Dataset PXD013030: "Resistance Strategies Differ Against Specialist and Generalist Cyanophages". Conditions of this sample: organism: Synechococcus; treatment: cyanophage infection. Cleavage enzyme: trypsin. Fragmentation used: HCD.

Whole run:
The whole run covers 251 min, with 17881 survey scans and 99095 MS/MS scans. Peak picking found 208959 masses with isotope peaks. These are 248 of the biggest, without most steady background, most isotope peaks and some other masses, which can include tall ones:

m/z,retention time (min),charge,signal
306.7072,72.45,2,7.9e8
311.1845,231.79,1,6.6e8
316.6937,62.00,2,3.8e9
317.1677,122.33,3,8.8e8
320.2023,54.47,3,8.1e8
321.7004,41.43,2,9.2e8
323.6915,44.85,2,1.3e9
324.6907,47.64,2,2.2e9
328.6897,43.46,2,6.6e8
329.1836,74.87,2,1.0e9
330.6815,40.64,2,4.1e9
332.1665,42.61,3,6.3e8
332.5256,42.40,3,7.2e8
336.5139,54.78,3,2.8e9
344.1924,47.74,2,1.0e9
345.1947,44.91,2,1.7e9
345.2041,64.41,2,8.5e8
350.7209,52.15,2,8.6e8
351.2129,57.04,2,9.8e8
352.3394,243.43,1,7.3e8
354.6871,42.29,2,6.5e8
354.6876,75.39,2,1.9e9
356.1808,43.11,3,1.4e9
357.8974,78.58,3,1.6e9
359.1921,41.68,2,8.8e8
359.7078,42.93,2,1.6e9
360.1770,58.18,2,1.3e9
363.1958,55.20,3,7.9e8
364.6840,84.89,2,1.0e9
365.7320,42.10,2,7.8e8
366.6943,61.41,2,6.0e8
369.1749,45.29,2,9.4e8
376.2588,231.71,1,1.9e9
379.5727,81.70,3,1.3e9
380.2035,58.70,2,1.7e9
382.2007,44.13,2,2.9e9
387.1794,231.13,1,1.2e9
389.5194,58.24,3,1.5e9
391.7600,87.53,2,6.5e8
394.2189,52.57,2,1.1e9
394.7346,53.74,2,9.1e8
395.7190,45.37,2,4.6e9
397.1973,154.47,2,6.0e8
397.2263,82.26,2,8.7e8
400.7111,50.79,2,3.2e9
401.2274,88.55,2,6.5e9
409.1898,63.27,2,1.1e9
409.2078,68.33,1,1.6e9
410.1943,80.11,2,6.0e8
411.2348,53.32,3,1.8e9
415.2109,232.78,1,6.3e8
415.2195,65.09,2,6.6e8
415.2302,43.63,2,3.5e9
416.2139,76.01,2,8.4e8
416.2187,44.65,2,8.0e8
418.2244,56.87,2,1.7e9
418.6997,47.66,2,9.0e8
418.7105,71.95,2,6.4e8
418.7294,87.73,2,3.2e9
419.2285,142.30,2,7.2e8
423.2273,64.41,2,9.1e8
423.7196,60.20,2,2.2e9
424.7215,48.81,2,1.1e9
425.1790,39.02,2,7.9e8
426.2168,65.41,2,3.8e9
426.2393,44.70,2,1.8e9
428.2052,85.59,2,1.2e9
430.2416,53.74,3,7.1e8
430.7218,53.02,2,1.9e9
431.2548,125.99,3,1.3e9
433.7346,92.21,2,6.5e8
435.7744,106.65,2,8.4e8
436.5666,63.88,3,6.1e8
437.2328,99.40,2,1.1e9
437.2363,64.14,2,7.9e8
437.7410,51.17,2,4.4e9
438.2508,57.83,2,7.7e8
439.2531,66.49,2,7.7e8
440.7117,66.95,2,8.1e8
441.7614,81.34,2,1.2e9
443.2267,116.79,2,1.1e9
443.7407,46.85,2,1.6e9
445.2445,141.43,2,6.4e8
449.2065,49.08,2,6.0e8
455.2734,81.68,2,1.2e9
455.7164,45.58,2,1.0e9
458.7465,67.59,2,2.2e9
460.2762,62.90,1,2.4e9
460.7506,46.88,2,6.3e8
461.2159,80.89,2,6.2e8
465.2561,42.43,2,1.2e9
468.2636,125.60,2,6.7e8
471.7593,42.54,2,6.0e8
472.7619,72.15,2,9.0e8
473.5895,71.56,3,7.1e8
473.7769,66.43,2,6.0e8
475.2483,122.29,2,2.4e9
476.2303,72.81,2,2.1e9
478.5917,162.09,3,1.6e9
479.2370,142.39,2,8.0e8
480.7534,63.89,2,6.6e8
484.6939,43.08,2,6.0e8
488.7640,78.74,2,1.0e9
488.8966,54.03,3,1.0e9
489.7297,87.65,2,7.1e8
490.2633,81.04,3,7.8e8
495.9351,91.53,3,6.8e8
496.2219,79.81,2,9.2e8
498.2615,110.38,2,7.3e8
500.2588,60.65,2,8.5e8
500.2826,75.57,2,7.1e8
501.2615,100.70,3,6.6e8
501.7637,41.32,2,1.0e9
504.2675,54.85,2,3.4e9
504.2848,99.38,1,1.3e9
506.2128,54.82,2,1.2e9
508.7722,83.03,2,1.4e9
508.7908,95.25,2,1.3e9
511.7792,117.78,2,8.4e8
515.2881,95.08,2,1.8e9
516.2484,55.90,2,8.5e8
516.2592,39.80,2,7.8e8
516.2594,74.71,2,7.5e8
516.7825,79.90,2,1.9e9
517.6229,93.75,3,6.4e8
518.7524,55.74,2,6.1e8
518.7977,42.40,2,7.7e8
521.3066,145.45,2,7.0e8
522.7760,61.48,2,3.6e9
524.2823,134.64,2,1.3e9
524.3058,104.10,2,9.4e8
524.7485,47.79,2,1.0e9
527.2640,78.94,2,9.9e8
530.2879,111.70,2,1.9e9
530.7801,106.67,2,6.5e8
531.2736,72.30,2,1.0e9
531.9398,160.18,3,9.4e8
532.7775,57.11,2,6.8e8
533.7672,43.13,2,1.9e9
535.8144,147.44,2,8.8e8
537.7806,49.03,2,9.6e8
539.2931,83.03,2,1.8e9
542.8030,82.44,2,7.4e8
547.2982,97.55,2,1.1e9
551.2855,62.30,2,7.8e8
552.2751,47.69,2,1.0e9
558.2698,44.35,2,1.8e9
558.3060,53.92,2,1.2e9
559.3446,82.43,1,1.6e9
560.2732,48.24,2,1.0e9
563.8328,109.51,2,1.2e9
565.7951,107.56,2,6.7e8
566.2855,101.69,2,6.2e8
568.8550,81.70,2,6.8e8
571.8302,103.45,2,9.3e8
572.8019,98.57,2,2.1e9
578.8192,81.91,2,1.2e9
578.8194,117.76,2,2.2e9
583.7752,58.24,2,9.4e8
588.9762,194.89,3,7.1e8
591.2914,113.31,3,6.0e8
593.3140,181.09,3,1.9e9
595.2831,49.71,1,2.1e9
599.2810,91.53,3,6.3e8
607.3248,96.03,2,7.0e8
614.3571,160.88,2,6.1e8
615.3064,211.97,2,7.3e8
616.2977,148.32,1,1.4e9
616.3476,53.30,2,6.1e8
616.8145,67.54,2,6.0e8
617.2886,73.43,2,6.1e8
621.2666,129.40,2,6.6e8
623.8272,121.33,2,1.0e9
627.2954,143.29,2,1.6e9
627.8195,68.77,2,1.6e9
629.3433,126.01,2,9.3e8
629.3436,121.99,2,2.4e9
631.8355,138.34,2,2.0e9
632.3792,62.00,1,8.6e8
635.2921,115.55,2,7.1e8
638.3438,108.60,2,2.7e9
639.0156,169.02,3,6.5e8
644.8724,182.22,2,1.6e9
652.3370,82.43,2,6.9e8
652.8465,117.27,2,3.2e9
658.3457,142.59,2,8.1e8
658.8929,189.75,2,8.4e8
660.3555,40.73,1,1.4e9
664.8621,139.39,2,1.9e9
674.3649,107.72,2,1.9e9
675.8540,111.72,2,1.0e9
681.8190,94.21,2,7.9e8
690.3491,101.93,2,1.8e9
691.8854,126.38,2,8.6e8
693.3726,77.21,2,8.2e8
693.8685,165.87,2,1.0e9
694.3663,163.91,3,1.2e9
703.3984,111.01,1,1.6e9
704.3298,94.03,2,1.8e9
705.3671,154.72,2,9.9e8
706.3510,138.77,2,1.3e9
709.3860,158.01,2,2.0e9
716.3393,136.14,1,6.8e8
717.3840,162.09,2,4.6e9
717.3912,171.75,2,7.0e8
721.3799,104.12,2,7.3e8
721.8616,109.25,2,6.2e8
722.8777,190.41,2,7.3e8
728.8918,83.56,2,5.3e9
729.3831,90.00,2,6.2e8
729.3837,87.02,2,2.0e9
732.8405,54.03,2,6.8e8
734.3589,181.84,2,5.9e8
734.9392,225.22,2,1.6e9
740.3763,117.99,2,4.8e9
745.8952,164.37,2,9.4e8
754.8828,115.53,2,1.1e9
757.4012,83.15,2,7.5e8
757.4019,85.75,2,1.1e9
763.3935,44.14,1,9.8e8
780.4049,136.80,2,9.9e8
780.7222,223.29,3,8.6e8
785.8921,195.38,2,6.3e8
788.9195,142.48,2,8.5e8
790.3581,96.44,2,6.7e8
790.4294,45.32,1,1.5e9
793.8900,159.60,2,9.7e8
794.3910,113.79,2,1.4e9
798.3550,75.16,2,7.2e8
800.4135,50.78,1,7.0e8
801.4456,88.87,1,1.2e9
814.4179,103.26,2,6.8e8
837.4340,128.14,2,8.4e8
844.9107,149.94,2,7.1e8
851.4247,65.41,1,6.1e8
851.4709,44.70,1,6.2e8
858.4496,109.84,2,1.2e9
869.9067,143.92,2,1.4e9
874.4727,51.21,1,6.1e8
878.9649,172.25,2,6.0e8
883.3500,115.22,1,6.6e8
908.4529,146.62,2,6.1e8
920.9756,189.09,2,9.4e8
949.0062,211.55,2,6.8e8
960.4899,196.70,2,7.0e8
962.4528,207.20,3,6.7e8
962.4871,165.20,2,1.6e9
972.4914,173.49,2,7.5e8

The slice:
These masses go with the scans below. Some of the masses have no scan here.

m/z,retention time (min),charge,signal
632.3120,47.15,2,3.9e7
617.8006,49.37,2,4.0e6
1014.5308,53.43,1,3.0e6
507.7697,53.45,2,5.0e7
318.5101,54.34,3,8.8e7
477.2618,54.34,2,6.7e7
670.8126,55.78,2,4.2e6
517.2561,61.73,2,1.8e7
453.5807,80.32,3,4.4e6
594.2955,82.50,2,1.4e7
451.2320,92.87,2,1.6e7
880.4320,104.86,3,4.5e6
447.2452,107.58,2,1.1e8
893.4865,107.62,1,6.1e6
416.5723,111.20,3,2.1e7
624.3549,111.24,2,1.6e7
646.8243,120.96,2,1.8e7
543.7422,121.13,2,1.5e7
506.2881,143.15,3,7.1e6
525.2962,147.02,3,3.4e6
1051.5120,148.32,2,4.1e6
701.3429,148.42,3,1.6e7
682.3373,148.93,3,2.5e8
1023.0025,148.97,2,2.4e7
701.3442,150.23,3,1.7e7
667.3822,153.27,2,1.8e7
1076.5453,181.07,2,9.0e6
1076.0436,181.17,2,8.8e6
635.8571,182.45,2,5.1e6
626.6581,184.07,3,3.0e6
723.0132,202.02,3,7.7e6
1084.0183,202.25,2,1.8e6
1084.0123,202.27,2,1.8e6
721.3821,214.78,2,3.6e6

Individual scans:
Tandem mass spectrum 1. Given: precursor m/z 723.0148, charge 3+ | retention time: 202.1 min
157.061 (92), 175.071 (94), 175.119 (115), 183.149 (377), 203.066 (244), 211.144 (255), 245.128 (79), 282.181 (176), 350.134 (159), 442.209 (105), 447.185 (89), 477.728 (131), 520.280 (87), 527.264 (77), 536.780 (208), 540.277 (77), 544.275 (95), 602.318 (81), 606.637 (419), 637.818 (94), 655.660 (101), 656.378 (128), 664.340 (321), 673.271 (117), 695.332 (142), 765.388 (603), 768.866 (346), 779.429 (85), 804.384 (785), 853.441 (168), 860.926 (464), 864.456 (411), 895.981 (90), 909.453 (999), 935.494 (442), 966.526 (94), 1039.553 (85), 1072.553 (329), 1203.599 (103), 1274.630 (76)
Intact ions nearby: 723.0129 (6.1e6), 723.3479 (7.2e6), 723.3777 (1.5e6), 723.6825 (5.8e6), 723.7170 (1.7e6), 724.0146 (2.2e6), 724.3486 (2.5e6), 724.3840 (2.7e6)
Best candidate: SDFPLAFDAMHAVTGPYATR
How sure: firm
Fragment matches:
  175.119 y(1)+
  664.340 y(6)+
  765.388 y(7)+
  864.456 y(8)+
  935.494 y(9)+
  1072.553 y(10)+
  536.780 y(10)++
  1203.599 y(11)+
  1274.630 y(12)+
  637.818 y(12)++
  695.332 y(13)++
  768.866 y(14)++
  804.384 y(15)++
  860.926 y(16)++
  909.453 y(17)++
  606.637 y(17)+++
  655.660 y(18)+++
  203.066 b(2)+
  350.134 b(3)+
  447.185 b(4)+
  175.071 a(2)+
  183.149 internal PL-CO
  211.144 internal PL
  245.128 internal FP
  282.181 internal PLA
  544.275 internal PLAFD

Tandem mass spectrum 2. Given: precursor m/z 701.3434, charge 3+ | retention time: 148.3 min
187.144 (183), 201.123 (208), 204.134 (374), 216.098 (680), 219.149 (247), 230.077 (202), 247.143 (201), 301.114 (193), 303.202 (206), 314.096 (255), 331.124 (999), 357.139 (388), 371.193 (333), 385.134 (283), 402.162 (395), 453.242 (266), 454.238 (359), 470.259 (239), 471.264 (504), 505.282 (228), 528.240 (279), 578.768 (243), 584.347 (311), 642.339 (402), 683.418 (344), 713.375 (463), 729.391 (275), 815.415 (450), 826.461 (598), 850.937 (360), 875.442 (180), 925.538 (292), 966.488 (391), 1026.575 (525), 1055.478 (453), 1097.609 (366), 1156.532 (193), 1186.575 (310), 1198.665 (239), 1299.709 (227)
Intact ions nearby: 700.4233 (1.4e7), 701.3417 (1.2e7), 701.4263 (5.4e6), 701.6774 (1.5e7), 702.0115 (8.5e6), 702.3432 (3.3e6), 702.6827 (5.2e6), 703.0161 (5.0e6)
Best candidate: no peptide assigned

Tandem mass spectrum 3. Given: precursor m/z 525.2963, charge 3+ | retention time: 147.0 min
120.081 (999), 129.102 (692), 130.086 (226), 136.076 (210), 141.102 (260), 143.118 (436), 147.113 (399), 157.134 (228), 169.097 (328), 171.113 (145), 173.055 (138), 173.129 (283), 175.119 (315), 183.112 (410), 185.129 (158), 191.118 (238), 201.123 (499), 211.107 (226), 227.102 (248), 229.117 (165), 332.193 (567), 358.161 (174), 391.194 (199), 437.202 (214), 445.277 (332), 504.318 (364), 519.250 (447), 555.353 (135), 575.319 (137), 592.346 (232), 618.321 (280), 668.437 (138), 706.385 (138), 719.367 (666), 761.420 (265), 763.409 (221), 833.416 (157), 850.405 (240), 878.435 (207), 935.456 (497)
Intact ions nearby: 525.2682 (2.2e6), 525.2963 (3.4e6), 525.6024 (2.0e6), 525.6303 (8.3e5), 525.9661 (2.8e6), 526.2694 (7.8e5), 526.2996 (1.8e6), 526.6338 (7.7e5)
Best candidate: [+57.0215]-IKLAQLMTVQSER
How sure: fair
Could also be: IK[+57.0215]LAQLMTVQSER, speculative
Fragment matches, taking the likeliest candidate:
  175.119 y(1)+
  391.194 y(3)+
  519.250 y(4)+
  618.321 y(5)+
  719.367 y(6)+
  850.405 y(7)+
  171.113 b(1)+
  592.346 b(10)++
  141.102 b(2)-H2O++
  143.118 a(1)+

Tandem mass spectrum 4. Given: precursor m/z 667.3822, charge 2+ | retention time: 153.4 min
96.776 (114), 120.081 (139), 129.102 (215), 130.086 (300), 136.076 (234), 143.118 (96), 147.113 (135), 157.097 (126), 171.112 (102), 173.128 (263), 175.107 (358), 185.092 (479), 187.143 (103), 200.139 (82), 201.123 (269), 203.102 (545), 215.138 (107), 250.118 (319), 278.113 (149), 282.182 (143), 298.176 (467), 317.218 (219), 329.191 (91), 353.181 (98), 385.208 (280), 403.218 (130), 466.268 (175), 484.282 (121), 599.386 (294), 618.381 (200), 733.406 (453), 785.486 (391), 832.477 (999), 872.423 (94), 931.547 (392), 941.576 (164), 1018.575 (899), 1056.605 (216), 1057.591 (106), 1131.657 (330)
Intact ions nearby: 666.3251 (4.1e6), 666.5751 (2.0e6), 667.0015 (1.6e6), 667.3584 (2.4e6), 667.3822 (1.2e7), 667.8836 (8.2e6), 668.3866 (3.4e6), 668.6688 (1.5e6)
Best candidate: TTLSVVDTSIGIK
How sure: firm
Fragment matches:
  147.113 y(1)+
  317.218 y(3)+
  618.381 y(6)+
  733.406 y(7)+
  832.477 y(8)+
  931.547 y(9)+
  1018.575 y(10)+
  1131.657 y(11)+
  203.102 b(2)+
  403.218 b(4)+
  129.102 y(1)-H2O+
  130.086 y(1)-NH3+
  185.092 b(2)-H2O+
  298.176 b(3)-H2O+
  385.208 b(4)-H2O+
  175.107 a(2)+
  143.118 internal IG-CO
  171.112 internal IG
  173.128 internal LS-CO
  187.143 internal TL-CO
  201.123 internal LS
  215.138 internal TL

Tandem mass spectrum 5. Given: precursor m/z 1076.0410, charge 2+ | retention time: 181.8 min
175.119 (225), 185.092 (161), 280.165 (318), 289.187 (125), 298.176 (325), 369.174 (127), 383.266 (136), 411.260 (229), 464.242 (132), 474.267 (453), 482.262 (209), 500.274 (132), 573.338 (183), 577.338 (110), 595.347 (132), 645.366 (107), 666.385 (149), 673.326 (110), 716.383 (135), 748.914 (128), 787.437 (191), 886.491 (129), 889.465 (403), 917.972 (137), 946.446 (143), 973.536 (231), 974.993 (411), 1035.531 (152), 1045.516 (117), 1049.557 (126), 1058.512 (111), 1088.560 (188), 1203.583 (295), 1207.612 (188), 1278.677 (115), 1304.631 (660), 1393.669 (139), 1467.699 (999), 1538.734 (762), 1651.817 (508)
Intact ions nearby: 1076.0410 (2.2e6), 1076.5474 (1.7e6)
Best candidate: TTPSIIAYTDDGETLVGQAAK
How sure: firm
Fragment matches:
  289.187 y(3)+
  474.267 y(5)+
  573.338 y(6)+
  973.536 y(10)+
  1088.560 y(11)+
  1203.583 y(12)+
  1304.631 y(13)+
  1467.699 y(14)+
  1538.734 y(15)+
  1651.817 y(16)+
  974.993 y(19)++
  500.274 b(5)+
  185.092 b(2)-H2O+
  369.174 b(4)-H2O+
  482.262 b(5)-H2O+
  595.347 b(6)-H2O+
  666.385 b(7)-H2O+
  1045.516 b(10)-H2O+
  280.165 internal PSI-H2O
  298.176 internal PSI
  411.260 internal PSII
  645.366 internal PSIIAY

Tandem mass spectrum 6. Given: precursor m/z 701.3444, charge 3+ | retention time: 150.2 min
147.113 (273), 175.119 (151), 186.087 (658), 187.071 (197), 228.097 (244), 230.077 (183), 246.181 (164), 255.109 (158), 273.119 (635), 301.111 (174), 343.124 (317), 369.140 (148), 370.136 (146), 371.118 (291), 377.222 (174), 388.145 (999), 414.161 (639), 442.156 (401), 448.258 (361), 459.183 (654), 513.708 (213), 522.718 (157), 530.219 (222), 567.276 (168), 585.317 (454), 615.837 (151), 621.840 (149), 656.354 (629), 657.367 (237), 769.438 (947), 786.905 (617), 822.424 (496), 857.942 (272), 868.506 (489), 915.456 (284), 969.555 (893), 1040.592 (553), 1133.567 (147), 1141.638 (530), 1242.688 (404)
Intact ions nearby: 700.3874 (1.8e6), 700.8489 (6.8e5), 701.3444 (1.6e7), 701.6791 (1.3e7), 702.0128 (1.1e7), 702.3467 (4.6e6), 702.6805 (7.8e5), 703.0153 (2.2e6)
Best candidate: [+57.0215]-TNDAAGDGTTTATVLAHAMVK
How sure: fair
Fragment matches:
  147.113 y(1)+
  246.181 y(2)+
  377.222 y(3)+
  448.258 y(4)+
  585.317 y(5)+
  656.354 y(6)+
  769.438 y(7)+
  868.506 y(8)+
  969.555 y(9)+
  1040.592 y(10)+
  1141.638 y(11)+
  1242.688 y(12)+
  786.905 y(16)++
  822.424 y(17)++
  857.942 y(18)++
  915.456 y(19)++
  273.119 b(2)+
  388.145 b(3)+
  459.183 b(4)+
  530.219 b(5)+
  255.109 b(2)-H2O+
  370.136 b(3)-H2O+
  371.118 b(3)-NH3+
  442.156 b(4)-NH3+
  187.071 internal DA
  230.077 internal ND
  301.111 internal NDA

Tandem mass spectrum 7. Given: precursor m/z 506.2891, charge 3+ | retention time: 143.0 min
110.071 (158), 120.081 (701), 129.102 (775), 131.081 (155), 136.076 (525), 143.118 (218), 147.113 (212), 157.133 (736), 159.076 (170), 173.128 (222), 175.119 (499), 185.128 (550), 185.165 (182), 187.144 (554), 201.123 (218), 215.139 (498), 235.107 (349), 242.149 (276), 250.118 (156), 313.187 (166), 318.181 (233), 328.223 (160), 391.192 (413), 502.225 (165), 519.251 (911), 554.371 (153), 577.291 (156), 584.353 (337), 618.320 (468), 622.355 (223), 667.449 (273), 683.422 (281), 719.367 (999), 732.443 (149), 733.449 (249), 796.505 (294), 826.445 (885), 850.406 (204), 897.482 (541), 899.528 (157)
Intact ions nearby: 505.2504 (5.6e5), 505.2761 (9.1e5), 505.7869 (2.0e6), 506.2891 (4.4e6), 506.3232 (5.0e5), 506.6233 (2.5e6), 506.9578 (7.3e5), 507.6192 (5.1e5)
Best candidate: IKLAQLMTVQSER
How sure: firm
Fragment matches:
  175.119 y(1)+
  391.192 y(3)+
  519.251 y(4)+
  618.320 y(5)+
  719.367 y(6)+
  850.406 y(7)+
  667.449 b(6)+
  502.225 y(4)-NH3+
  313.187 internal LAQ

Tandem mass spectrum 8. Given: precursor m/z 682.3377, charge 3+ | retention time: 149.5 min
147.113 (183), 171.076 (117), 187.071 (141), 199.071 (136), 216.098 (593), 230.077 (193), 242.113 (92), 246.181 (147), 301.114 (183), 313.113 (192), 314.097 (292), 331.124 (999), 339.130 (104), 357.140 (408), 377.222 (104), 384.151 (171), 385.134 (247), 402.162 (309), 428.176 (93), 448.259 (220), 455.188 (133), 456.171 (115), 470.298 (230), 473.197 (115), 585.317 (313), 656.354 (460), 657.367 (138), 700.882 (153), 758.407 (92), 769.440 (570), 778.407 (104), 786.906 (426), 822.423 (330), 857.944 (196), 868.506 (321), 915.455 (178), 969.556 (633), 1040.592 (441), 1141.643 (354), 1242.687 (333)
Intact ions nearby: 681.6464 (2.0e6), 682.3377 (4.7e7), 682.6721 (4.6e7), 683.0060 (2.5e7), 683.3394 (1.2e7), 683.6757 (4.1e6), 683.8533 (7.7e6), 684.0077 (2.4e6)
Best candidate: TNDAAGDGTTTATVLAHAMVK
How sure: firm
Fragment matches:
  147.113 y(1)+
  246.181 y(2)+
  377.222 y(3)+
  448.259 y(4)+
  585.317 y(5)+
  656.354 y(6)+
  769.440 y(7)+
  868.506 y(8)+
  969.556 y(9)+
  1040.592 y(10)+
  1141.643 y(11)+
  1242.687 y(12)+
  700.882 y(14)++
  786.906 y(16)++
  822.423 y(17)++
  857.944 y(18)++
  915.455 y(19)++
  216.098 b(2)+
  331.124 b(3)+
  402.162 b(4)+
  473.197 b(5)+
  199.071 b(2)-NH3+
  313.113 b(3)-H2O+
  314.097 b(3)-NH3+
  384.151 b(4)-H2O+
  385.134 b(4)-NH3+
  455.188 b(5)-H2O+
  456.171 b(5)-NH3+
  187.071 internal DA
  230.077 internal ND
  301.114 internal NDA

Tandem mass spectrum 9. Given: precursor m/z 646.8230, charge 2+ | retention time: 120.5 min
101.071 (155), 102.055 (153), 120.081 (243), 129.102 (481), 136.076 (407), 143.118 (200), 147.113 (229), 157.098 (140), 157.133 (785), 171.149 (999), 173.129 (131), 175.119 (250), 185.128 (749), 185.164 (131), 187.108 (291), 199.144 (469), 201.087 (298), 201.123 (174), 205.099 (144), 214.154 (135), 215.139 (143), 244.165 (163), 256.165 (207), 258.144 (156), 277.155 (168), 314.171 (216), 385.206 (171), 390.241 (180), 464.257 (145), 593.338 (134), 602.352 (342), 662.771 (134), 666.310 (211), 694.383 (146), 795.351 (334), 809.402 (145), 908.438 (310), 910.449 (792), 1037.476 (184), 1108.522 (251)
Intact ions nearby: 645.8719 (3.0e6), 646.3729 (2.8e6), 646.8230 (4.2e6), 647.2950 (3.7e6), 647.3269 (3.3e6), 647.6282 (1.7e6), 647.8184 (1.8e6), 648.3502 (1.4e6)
Best candidate: ALAELESDGLM[+15.9949]K
How sure: firm
Fragment matches:
  147.113 y(1)+
  464.257 y(4)+
  666.310 y(6)+
  795.351 y(7)+
  908.438 y(8)+
  1037.476 y(9)+
  1108.522 y(10)+
  185.128 b(2)+
  256.165 b(3)+
  385.206 b(4)+
  129.102 y(1)-H2O+
  157.133 a(2)+
  314.171 internal LAE
  102.055 imm E

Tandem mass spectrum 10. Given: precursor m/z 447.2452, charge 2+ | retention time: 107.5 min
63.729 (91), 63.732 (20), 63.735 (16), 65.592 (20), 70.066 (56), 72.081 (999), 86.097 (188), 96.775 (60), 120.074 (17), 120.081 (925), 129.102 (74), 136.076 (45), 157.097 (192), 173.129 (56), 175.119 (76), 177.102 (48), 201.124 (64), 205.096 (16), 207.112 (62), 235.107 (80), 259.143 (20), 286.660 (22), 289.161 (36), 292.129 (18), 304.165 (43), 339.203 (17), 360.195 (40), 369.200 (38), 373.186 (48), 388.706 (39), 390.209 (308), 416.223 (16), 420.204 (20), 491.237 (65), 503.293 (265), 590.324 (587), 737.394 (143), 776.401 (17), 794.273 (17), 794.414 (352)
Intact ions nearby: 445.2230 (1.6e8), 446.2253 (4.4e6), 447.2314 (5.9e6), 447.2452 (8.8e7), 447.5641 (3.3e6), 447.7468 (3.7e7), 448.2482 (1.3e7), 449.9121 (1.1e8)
Best candidate: VGFSITNR
How sure: firm
Fragment matches:
  175.119 y(1)+
  289.161 y(2)+
  390.209 y(3)+
  503.293 y(4)+
  590.324 y(5)+
  737.394 y(6)+
  369.200 y(6)++
  794.414 y(7)+
  157.097 b(2)+
  304.165 b(3)+
  286.660 y(5)-H2O++
  360.195 y(6)-H2O++
  776.401 y(7)-H2O+
  388.706 y(7)-H2O++
  373.186 b(4)-H2O+
  129.102 a(2)+
  173.129 internal SI-CO
  177.102 internal GF-CO
  201.124 internal SI
  205.096 internal GF
  207.112 internal FS-CO
  235.107 internal FS
  292.129 internal GFS
  72.081 imm V
  86.097 imm L/I
  120.081 imm F

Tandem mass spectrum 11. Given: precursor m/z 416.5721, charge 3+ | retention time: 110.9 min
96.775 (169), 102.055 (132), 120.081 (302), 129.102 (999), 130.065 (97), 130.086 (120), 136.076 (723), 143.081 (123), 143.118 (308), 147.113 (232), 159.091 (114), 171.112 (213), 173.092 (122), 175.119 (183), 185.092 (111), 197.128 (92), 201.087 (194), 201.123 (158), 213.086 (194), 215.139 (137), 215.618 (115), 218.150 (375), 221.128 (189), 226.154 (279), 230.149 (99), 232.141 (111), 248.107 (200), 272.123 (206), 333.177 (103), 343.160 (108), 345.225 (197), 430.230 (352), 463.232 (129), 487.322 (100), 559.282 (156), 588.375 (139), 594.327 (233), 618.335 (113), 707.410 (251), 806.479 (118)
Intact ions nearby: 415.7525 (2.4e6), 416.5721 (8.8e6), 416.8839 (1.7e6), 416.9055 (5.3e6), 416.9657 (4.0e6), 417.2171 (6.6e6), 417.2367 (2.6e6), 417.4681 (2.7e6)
Best candidate: VAAEAVLSMTKK
How sure: good
Fragment matches:
  147.113 y(1)+
  594.327 y(5)+
  707.410 y(6)+
  806.479 y(7)+
  171.112 b(2)+
  129.102 y(1)-H2O+
  130.086 y(1)-NH3+
  143.118 a(2)+
  102.055 imm E

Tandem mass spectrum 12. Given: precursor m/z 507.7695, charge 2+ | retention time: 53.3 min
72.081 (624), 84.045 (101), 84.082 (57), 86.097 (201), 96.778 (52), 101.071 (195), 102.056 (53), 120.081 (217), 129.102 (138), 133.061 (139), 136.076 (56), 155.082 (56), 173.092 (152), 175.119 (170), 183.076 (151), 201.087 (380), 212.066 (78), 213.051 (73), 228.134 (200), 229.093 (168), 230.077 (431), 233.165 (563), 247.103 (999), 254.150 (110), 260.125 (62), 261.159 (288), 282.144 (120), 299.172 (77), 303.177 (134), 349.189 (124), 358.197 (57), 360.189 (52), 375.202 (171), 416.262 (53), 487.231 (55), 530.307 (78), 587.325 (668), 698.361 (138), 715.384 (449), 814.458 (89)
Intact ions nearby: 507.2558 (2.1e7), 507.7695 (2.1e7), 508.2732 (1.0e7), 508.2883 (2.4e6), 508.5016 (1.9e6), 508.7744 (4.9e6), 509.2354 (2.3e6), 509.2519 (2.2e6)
Best candidate: EAVQGNIQR
How sure: firm
Fragment matches:
  175.119 y(1)+
  303.177 y(2)+
  416.262 y(3)+
  530.307 y(4)+
  587.325 y(5)+
  715.384 y(6)+
  358.197 y(6)++
  814.458 y(7)+
  201.087 b(2)+
  698.361 y(6)-NH3+
  183.076 b(2)-H2O+
  282.144 b(3)-H2O+
  102.056 a(1)+
  173.092 a(2)+
  228.134 internal VQ
  299.172 internal AVQ
  72.081 imm V
  84.045 imm E-H2O
  86.097 imm L/I
  101.071 imm Q

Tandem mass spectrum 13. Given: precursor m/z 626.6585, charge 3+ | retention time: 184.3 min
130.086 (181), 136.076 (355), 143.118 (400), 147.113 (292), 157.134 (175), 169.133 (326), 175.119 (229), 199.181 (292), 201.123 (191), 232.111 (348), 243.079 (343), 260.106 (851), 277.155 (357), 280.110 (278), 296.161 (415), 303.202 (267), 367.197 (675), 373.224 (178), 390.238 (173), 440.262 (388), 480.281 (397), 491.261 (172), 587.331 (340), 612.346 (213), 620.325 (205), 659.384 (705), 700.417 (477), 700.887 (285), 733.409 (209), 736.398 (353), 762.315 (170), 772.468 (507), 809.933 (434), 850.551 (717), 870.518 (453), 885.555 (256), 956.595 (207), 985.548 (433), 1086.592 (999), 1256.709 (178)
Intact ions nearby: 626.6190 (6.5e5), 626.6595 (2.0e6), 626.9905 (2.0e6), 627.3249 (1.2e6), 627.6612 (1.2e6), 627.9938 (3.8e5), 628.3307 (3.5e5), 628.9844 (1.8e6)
Best candidate: VC[+57.0215]FAGSGITDGLLFHGVK
How sure: firm
Fragment matches:
  147.113 y(1)+
  303.202 y(3)+
  440.262 y(4)+
  587.331 y(5)+
  700.417 y(6)+
  870.518 y(8)+
  985.548 y(9)+
  1086.592 y(10)+
  1256.709 y(12)+
  700.887 y(14)++
  736.398 y(15)++
  809.933 y(16)++
  260.106 b(2)+
  130.086 y(1)-NH3+
  232.111 a(2)+

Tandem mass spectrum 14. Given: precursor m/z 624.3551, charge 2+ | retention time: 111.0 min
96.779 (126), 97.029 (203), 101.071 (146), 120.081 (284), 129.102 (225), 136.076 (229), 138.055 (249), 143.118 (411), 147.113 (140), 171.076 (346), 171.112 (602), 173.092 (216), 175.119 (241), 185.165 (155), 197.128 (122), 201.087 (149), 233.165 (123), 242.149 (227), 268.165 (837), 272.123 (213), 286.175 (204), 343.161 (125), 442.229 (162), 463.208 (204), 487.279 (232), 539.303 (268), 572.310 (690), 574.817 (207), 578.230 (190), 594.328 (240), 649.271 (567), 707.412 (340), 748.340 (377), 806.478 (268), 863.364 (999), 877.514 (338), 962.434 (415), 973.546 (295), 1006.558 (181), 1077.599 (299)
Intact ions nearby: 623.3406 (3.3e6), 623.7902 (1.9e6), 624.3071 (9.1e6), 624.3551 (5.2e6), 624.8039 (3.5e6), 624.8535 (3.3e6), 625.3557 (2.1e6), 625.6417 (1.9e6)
The same neutral mass as scan 11, in a different charge state and at about the same time. Shared peaks include scan 11's b(2)+, y(1)+, y(5)+, y(6)+ and y(7)+.
Best candidate: VAAEAVLSMTKK
How sure: firm
Fragment matches:
  147.113 y(1)+
  594.328 y(5)+
  707.412 y(6)+
  806.478 y(7)+
  877.514 y(8)+
  1006.558 y(9)+
  1077.599 y(10)+
  539.303 y(10)++
  574.817 y(11)++
  171.112 b(2)+
  242.149 b(3)+
  442.229 b(5)+
  129.102 y(1)-H2O+
  143.118 a(2)+
  272.123 internal AAE
  343.161 internal AAEA

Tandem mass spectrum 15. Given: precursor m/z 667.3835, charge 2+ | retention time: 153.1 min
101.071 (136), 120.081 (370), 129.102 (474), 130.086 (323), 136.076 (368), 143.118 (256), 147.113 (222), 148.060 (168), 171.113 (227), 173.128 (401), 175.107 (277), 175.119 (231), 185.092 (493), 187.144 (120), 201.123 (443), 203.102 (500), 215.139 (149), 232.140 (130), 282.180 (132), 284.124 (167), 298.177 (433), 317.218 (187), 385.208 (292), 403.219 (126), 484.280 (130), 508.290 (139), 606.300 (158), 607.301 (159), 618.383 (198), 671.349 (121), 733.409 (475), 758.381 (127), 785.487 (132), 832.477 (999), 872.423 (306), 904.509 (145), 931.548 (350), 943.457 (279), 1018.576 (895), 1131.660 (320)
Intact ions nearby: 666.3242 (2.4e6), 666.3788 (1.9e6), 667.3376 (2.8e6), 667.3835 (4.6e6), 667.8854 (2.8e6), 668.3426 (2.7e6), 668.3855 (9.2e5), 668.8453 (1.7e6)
Same precursor as scan 4 and at about the same time. Recurring here: that scan's y(1)+, y(3)+, y(6)+, y(7)+, y(8)+, y(9)+, y(10)+ and y(11)+.
Best candidate: TTLSVVDTSIGIK
How sure: firm
Fragment matches:
  147.113 y(1)+
  317.218 y(3)+
  618.383 y(6)+
  733.409 y(7)+
  832.477 y(8)+
  931.548 y(9)+
  1018.576 y(10)+
  1131.660 y(11)+
  203.102 b(2)+
  403.219 b(4)+
  129.102 y(1)-H2O+
  130.086 y(1)-NH3+
  185.092 b(2)-H2O+
  298.177 b(3)-H2O+
  385.208 b(4)-H2O+
  484.280 b(5)-H2O+
  175.107 a(2)+
  143.118 internal IG-CO
  171.113 internal IG
  173.128 internal LS-CO
  187.144 internal TL-CO
  201.123 internal LS
  215.139 internal TL

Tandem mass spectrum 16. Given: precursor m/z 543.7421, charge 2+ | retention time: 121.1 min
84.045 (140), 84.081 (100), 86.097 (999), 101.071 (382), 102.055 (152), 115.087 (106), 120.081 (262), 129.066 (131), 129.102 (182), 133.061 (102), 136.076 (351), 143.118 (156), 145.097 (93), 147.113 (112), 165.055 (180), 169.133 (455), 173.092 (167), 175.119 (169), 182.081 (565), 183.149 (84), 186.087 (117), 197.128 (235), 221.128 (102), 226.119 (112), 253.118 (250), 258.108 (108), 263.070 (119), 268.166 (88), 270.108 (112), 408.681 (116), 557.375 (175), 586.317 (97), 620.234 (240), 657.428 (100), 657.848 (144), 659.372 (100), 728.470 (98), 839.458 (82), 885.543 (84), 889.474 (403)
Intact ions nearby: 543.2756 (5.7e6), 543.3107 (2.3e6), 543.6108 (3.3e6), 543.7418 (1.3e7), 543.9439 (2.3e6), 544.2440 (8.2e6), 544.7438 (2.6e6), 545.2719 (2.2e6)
Best candidate: DM[+15.9949]SAQALTAY
How sure: fair
Fragment matches:
  182.081 y(1)+
  253.118 y(2)+
  263.070 b(2)+
  620.234 b(6)+
  84.045 imm Q-NH3
  86.097 imm L/I
  101.071 imm Q
  136.076 imm Y

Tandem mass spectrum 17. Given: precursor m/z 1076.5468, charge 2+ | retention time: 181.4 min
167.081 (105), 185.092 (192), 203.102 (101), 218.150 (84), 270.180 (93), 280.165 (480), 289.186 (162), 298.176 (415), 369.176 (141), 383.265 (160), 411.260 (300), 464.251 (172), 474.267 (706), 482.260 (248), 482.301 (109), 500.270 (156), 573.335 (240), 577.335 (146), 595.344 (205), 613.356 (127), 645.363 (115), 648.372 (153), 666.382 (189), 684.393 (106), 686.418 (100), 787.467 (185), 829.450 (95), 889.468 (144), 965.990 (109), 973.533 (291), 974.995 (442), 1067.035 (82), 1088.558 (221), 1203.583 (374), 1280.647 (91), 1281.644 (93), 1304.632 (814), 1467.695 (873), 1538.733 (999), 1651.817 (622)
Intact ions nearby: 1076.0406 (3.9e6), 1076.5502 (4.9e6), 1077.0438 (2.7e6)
Best candidate: TTPSIIAYTDDGETLVGQAAK at M+1
How sure: firm
Fragment matches:
  218.150 y(2)+
  289.186 y(3)+
  474.267 y(5)+
  573.335 y(6)+
  686.418 y(7)+
  787.467 y(8)+
  973.533 y(10)+
  1088.558 y(11)+
  1203.583 y(12)+
  1304.632 y(13)+
  1467.695 y(14)+
  1538.733 y(15)+
  1651.817 y(16)+
  974.995 y(19)++
  203.102 b(2)+
  500.270 b(5)+
  613.356 b(6)+
  684.393 b(7)+
  965.990 y(19)-H2O++
  185.092 b(2)-H2O+
  369.176 b(4)-H2O+
  482.260 b(5)-H2O+
  595.344 b(6)-H2O+
  666.382 b(7)-H2O+
  829.450 b(8)-H2O+
  1067.035 p-H2O++
  270.180 internal LVG
  280.165 internal PSI-H2O
  298.176 internal PSI
  411.260 internal PSII
  645.363 internal PSIIAY

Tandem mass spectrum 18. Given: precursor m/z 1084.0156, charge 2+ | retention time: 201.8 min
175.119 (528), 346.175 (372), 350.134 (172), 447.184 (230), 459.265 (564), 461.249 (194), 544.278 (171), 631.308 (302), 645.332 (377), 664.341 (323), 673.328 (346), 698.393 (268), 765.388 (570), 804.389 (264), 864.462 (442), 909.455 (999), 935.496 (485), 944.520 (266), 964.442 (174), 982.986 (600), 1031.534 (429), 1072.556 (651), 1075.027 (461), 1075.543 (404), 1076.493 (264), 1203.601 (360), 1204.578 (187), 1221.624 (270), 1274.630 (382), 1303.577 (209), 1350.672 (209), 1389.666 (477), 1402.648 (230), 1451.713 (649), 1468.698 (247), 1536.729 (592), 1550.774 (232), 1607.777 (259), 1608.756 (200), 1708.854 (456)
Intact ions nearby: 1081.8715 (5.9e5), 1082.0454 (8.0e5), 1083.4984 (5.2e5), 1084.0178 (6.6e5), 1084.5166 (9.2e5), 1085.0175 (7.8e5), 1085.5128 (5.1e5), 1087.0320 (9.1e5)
Same neutral mass as scan 1, in a different charge state and at about the same time. The peaks in common include scan 1's y(7)+, y(8)+, y(9)+, y(10)+, y(11)+, y(12)+, y(15)++ and y(17)++.
Best candidate: SDFPLAFDAMHAVTGPYATR
How sure: firm
Fragment matches:
  175.119 y(1)+
  664.341 y(6)+
  765.388 y(7)+
  864.462 y(8)+
  935.496 y(9)+
  1072.556 y(10)+
  1203.601 y(11)+
  1274.630 y(12)+
  1389.666 y(13)+
  1536.729 y(14)+
  1607.777 y(15)+
  804.389 y(15)++
  909.455 y(17)++
  982.986 y(18)++
  350.134 b(3)+
  447.184 b(4)+
  631.308 b(6)+
  964.442 b(9)+
  1303.577 b(12)+
  1402.648 b(13)+
  544.278 internal PLAFD

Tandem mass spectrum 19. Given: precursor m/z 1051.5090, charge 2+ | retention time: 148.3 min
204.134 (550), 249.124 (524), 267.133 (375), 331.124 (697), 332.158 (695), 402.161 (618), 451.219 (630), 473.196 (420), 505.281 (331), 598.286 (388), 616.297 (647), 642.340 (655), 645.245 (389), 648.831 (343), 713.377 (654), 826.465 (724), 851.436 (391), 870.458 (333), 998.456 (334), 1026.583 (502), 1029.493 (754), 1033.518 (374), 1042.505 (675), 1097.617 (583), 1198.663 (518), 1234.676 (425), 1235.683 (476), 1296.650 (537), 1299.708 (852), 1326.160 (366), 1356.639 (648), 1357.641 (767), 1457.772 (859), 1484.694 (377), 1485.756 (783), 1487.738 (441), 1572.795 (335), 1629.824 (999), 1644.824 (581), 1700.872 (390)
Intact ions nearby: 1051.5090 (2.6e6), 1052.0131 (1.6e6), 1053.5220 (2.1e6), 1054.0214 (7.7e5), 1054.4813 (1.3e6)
Best candidate: TNDAAGDGTTTATVLAHAMVK[+57.0215]
How sure: tentative
Could also be: TNDAAGDGTTTATVLAHAM[+57.0215]VK, speculative
Fragment matches, taking the likeliest candidate:
  204.134 y(1)+
  505.281 y(4)+
  642.340 y(5)+
  713.377 y(6)+
  826.465 y(7)+
  1026.583 y(9)+
  1097.617 y(10)+
  1198.663 y(11)+
  1299.708 y(12)+
  1457.772 y(14)+
  1572.795 y(15)+
  1629.824 y(16)+
  1700.872 y(17)+
  331.124 b(3)+
  402.161 b(4)+
  473.196 b(5)+
  645.245 b(7)+
  1042.505 p-H2O++

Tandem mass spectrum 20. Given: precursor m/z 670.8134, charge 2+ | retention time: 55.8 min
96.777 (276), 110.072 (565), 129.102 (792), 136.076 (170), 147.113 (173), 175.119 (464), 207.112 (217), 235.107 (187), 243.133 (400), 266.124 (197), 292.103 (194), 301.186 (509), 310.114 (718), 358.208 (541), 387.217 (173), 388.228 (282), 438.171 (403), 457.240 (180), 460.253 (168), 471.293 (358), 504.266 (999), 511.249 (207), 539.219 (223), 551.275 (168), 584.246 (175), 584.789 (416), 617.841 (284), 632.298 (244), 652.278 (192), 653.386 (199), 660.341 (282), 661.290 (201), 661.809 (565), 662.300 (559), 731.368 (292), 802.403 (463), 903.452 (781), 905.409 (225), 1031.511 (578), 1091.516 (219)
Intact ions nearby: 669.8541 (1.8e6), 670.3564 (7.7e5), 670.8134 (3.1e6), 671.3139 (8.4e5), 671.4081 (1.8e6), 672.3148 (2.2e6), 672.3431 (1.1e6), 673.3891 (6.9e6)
Best candidate: DGHQTAVEDVNR
How sure: firm
Fragment matches:
  175.119 y(1)+
  388.228 y(3)+
  632.298 y(5)+
  731.368 y(6)+
  802.403 y(7)+
  903.452 y(8)+
  1031.511 y(9)+
  584.789 y(10)++
  310.114 b(3)+
  438.171 b(4)+
  539.219 b(5)+
  292.103 b(3)-H2O+
  661.809 p-H2O++
  662.300 p-NH3++
  266.124 internal HQ
  110.072 imm H

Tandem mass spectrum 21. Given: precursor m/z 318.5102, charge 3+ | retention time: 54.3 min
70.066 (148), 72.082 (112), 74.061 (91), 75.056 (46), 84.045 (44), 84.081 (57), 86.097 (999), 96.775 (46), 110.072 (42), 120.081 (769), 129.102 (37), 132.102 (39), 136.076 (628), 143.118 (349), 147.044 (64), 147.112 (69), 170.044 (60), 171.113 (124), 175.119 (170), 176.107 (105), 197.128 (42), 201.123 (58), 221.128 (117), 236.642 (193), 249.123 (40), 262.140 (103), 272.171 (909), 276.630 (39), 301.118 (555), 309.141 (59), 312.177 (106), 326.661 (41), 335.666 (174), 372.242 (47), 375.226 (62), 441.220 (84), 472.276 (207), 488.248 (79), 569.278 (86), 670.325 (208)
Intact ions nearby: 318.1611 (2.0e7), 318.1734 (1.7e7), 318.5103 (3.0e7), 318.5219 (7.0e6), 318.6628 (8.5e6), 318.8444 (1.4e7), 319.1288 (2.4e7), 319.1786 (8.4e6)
Best candidate: LGITQEHR
How sure: firm
Fragment matches:
  175.119 y(1)+
  312.177 y(2)+
  441.220 y(3)+
  569.278 y(4)+
  670.325 y(5)+
  335.666 y(5)++
  171.113 b(2)+
  276.630 y(4)-NH3++
  326.661 y(5)-H2O++
  143.118 a(2)+
  74.061 imm T
  84.045 imm E-H2O
  86.097 imm L/I
  110.072 imm H

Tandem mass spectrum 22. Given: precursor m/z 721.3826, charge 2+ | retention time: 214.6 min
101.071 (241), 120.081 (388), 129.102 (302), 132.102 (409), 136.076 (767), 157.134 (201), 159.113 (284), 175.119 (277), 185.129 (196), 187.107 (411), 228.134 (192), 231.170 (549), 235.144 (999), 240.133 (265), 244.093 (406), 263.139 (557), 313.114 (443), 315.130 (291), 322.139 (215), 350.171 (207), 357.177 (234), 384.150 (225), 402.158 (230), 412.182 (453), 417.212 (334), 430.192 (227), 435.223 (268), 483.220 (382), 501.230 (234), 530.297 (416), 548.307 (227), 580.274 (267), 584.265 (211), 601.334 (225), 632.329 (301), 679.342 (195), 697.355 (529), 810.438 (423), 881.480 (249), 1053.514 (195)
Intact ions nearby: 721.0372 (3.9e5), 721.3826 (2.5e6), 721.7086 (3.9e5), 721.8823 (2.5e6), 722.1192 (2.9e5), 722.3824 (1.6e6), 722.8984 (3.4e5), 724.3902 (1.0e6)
Best candidate: YVSYALLAGDASVL
How sure: firm
Fragment matches:
  132.102 y(1)+
  231.170 y(2)+
  632.329 y(7)+
  263.139 b(2)+
  350.171 b(3)+
  697.355 b(6)+
  810.438 b(7)+
  881.480 b(8)+
  679.342 b(6)-H2O+
  235.144 a(2)+
  157.134 internal AL-CO
  159.113 internal VS-CO
  185.129 internal AL
  187.107 internal VS
  244.093 internal AGD
  315.130 internal AGDA
  322.139 internal SYA
  357.177 internal LAGD
  435.223 internal SYAL
  136.076 imm Y

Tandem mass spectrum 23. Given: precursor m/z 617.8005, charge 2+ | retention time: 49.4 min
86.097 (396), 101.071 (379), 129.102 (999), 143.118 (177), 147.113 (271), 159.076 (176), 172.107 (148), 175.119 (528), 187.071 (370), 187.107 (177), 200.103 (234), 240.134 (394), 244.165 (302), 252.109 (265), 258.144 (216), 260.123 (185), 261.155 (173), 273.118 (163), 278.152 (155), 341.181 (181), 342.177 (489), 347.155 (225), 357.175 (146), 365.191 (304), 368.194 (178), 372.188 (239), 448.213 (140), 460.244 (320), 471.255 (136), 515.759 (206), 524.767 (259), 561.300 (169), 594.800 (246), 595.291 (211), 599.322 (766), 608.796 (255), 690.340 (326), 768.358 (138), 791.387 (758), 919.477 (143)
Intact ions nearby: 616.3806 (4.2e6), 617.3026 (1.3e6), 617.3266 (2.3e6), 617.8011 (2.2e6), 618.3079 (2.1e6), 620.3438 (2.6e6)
Best candidate: GEEKTEITGS[+27.9949]R
How sure: fair
Could also be: GEEKTEIT[+27.9949]GSR, speculative
Fragment matches, taking the likeliest candidate:
  175.119 y(1)+
  448.213 y(4)+
  561.300 y(5)+
  690.340 y(6)+
  791.387 y(7)+
  919.477 y(8)+
  460.244 y(8)++
  524.767 y(9)++
  187.071 b(2)+
  273.118 y(2)-NH3+
  515.759 y(9)-H2O++
  159.076 a(2)+
  608.796 p-H2O++
  86.097 imm L/I

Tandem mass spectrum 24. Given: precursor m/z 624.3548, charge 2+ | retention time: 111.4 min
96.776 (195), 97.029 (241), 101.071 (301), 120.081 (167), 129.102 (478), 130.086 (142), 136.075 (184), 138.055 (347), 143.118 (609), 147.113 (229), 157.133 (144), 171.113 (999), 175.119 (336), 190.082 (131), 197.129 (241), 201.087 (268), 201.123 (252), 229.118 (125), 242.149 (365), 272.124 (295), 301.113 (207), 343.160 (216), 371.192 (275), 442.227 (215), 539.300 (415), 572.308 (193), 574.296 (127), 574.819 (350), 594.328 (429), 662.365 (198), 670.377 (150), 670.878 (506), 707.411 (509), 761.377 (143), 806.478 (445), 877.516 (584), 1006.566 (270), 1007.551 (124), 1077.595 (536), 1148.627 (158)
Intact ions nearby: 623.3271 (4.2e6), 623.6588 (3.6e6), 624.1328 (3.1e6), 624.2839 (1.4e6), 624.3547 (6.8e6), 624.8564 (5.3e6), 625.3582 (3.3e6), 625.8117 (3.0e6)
The same neutral mass as scan 11, at another charge and at about the same time. Shared peaks include that scan's b(2)+, y(1)+, y(5)+, y(6)+ and y(7)+.
Best candidate: VAAEAVLSMTKK
How sure: firm
Fragment matches:
  147.113 y(1)+
  594.328 y(5)+
  707.411 y(6)+
  806.478 y(7)+
  877.516 y(8)+
  1006.566 y(9)+
  1077.595 y(10)+
  539.300 y(10)++
  1148.627 y(11)+
  574.819 y(11)++
  171.113 b(2)+
  242.149 b(3)+
  371.192 b(4)+
  442.227 b(5)+
  129.102 y(1)-H2O+
  130.086 y(1)-NH3+
  143.118 a(2)+
  201.087 internal AE
  201.123 internal LS
  272.124 internal AAE
  343.160 internal AAEA

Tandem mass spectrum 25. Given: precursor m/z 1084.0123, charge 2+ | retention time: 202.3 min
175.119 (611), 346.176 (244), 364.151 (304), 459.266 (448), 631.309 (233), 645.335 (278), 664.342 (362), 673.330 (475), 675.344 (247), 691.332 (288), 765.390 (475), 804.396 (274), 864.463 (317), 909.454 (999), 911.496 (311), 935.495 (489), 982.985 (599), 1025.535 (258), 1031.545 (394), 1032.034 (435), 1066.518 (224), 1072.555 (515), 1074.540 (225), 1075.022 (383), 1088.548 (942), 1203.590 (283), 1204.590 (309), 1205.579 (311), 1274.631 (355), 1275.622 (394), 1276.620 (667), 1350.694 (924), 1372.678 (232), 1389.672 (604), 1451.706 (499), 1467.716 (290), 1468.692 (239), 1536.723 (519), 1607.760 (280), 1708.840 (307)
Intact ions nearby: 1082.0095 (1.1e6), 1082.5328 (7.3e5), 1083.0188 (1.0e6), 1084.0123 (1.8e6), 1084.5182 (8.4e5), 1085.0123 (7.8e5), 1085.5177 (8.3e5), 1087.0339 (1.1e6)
Same precursor as scan 18 and at about the same time. Recurring here: that scan's y(9)+, y(10)+, y(11)+, y(12)+, y(14)+, y(15)+, y(17)++ and y(18)++.
Best candidate: SDFPLAFDAMHAVTGPYATR
How sure: firm
Fragment matches:
  175.119 y(1)+
  664.342 y(6)+
  765.390 y(7)+
  864.463 y(8)+
  935.495 y(9)+
  1072.555 y(10)+
  1203.590 y(11)+
  1274.631 y(12)+
  1536.723 y(14)+
  1607.760 y(15)+
  909.454 y(17)++
  982.985 y(18)++
  631.309 b(6)+
  1075.022 p-H2O++
  1204.590 y(11)+ iso1

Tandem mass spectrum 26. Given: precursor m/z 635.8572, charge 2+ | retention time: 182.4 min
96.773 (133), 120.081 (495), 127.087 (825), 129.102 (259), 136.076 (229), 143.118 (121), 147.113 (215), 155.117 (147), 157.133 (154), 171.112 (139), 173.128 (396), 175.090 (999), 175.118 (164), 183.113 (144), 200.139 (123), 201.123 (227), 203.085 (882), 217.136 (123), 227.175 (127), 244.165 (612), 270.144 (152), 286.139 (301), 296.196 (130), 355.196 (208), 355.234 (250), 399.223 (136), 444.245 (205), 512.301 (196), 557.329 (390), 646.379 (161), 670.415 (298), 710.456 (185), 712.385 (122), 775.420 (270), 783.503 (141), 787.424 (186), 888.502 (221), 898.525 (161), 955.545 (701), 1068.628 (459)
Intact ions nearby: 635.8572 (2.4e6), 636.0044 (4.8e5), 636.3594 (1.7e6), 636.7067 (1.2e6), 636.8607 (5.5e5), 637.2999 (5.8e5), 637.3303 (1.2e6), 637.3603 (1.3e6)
Best candidate: AMLGDLILAEPK
How sure: fair
Could also be: AMLGDIIIAEPK, speculative
Fragment matches, taking the likeliest candidate:
  147.113 y(1)+
  244.165 y(2)+
  444.245 y(4)+
  557.329 y(5)+
  670.415 y(6)+
  783.503 y(7)+
  898.525 y(8)+
  955.545 y(9)+
  1068.628 y(10)+
  203.085 b(2)+
  129.102 y(1)-H2O+
  355.196 y(3)-H2O+
  175.090 a(2)+
  143.118 internal LG-CO
  171.112 internal LG
  227.175 internal LI
  286.139 internal LGD
  399.223 internal LGDL

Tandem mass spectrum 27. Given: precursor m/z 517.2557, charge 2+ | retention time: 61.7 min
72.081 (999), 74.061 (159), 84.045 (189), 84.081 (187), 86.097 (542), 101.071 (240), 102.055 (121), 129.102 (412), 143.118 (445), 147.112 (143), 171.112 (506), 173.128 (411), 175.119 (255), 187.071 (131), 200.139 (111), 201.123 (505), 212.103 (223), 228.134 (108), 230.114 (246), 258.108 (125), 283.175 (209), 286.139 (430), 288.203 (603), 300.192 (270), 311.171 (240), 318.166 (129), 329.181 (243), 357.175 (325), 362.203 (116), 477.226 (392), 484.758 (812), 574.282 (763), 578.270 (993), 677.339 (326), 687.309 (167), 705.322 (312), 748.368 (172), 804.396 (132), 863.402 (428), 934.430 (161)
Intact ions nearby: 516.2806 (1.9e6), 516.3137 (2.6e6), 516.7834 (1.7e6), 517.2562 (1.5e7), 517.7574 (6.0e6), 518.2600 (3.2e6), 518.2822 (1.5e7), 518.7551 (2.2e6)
Best candidate: VADAVTAAC[+57.0215]R
How sure: firm
Fragment matches:
  175.119 y(1)+
  477.226 y(4)+
  578.270 y(5)+
  677.339 y(6)+
  748.368 y(7)+
  863.402 y(8)+
  171.112 b(2)+
  286.139 b(3)+
  357.175 b(4)+
  143.118 a(2)+
  329.181 a(4)+
  173.128 internal VT-CO
  187.071 internal AD
  201.123 internal VT
  258.108 internal ADA
  72.081 imm V
  74.061 imm T

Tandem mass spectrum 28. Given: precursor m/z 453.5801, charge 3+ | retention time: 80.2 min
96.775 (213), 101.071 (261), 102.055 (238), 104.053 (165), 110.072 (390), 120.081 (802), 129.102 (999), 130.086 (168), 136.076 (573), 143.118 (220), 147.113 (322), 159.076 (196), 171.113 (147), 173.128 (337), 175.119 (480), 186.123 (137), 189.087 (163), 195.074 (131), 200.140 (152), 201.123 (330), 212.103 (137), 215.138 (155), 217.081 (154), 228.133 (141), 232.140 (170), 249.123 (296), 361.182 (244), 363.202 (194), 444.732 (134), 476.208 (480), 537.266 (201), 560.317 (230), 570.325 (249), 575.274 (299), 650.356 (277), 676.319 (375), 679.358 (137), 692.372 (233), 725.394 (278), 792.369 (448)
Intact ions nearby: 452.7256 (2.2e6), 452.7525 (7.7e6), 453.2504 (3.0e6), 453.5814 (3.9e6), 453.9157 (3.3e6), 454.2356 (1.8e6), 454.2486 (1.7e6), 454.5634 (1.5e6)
Best candidate: VGKEGVITVDEGR
How sure: firm
Fragment matches:
  175.119 y(1)+
  232.140 y(2)+
  361.182 y(3)+
  476.208 y(4)+
  575.274 y(5)+
  676.319 y(6)+
  570.325 b(6)+
  129.102 a(2)+
  102.055 imm E

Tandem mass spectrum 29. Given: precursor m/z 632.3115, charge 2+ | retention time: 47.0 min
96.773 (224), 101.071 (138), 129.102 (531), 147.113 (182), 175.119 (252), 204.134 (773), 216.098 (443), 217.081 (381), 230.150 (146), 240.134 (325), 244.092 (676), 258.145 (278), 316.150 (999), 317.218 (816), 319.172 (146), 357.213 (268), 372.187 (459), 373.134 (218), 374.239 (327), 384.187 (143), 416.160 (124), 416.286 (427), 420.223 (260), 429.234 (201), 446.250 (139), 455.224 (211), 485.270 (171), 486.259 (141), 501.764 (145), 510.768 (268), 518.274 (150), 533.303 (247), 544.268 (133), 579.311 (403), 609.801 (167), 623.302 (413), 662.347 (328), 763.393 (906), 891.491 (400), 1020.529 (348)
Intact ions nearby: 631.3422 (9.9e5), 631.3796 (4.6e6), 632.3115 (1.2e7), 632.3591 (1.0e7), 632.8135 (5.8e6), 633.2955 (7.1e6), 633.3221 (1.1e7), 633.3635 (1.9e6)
Best candidate: [+57.0215]-GEEKTEITGSR
How sure: tentative
Could also be: GE[+57.0215]EKTEITGSR, speculative
Fragment matches, taking the likeliest candidate:
  175.119 y(1)+
  319.172 y(3)+
  420.223 y(4)+
  533.303 y(5)+
  662.347 y(6)+
  763.393 y(7)+
  891.491 y(8)+
  446.250 y(8)++
  1020.529 y(9)+
  510.768 y(9)++
  244.092 b(2)+
  373.134 b(3)+
  501.764 y(9)-H2O++
  216.098 a(2)+
  623.302 p-H2O++

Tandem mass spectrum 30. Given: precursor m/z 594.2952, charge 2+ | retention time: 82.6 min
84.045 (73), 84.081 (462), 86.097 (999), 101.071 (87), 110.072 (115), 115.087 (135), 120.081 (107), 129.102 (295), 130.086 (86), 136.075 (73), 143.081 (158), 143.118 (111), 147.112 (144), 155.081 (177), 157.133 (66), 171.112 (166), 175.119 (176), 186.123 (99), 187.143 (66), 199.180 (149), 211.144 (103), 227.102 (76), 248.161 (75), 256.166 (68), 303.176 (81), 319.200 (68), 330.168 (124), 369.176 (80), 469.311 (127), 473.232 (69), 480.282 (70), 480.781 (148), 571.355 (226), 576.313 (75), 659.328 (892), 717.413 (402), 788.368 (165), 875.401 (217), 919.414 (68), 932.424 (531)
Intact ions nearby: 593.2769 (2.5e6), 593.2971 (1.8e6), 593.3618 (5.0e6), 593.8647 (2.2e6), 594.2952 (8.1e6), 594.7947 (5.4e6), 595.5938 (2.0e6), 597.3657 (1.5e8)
Best candidate: AALGSEPANAMR
How sure: firm
Fragment matches:
  175.119 y(1)+
  659.328 y(6)+
  330.168 y(6)++
  788.368 y(7)+
  875.401 y(8)+
  932.424 y(9)+
  143.081 b(2)+
  256.166 b(3)+
  115.087 a(2)+
  143.118 internal LG-CO
  171.112 internal LG
  227.102 internal EP
  84.045 imm E-H2O
  86.097 imm L/I

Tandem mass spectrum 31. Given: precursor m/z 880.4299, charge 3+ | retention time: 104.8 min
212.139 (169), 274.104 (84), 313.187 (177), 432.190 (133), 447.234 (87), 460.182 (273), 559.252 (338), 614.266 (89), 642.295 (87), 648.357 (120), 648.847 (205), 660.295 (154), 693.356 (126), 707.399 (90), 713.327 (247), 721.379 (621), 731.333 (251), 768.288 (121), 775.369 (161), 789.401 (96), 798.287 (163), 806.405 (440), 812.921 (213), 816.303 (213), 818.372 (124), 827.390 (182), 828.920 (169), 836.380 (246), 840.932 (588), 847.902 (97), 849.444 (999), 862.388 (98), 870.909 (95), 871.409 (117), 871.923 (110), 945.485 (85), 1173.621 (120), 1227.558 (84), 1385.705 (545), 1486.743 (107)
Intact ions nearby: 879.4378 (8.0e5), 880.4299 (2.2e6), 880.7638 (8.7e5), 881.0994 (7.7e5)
Best candidate: not identified

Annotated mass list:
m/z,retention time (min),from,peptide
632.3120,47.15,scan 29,[+57.0215]-GEEKTEITGSR (uncertain)
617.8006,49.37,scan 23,GEEKTEITGS[+27.9949]R (site uncertain)
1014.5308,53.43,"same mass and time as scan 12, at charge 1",EAVQGNIQR
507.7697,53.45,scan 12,EAVQGNIQR
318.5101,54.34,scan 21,LGITQEHR
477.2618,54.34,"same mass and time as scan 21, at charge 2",LGITQEHR
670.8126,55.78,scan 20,DGHQTAVEDVNR
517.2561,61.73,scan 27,VADAVTAAC[+57.0215]R
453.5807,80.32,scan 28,VGKEGVITVDEGR
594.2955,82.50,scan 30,AALGSEPANAMR
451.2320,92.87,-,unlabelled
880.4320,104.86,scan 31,unlabelled
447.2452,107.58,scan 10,VGFSITNR
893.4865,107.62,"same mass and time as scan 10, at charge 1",VGFSITNR
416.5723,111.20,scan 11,VAAEAVLSMTKK
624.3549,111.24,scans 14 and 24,VAAEAVLSMTKK
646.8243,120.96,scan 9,ALAELESDGLM[+15.9949]K
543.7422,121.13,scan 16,DM[+15.9949]SAQALTAY (uncertain)
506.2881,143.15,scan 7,IKLAQLMTVQSER
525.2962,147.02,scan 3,[+57.0215]-IKLAQLMTVQSER (site uncertain)
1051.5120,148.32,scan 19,TNDAAGDGTTTATVLAHAMVK[+57.0215] (only a guess)
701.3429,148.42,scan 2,unlabelled
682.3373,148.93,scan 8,TNDAAGDGTTTATVLAHAMVK
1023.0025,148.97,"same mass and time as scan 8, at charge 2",TNDAAGDGTTTATVLAHAMVK
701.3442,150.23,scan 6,[+57.0215]-TNDAAGDGTTTATVLAHAMVK (uncertain)
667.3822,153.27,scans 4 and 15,TTLSVVDTSIGIK
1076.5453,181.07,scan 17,TTPSIIAYTDDGETLVGQAAK at M+1
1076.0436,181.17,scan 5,TTPSIIAYTDDGETLVGQAAK
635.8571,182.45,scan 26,AMLGDLILAEPK (I or L uncertain)
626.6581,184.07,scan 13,VC[+57.0215]FAGSGITDGLLFHGVK
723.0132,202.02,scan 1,SDFPLAFDAMHAVTGPYATR
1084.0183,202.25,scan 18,SDFPLAFDAMHAVTGPYATR
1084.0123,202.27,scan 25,SDFPLAFDAMHAVTGPYATR
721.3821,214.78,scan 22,YVSYALLAGDASVL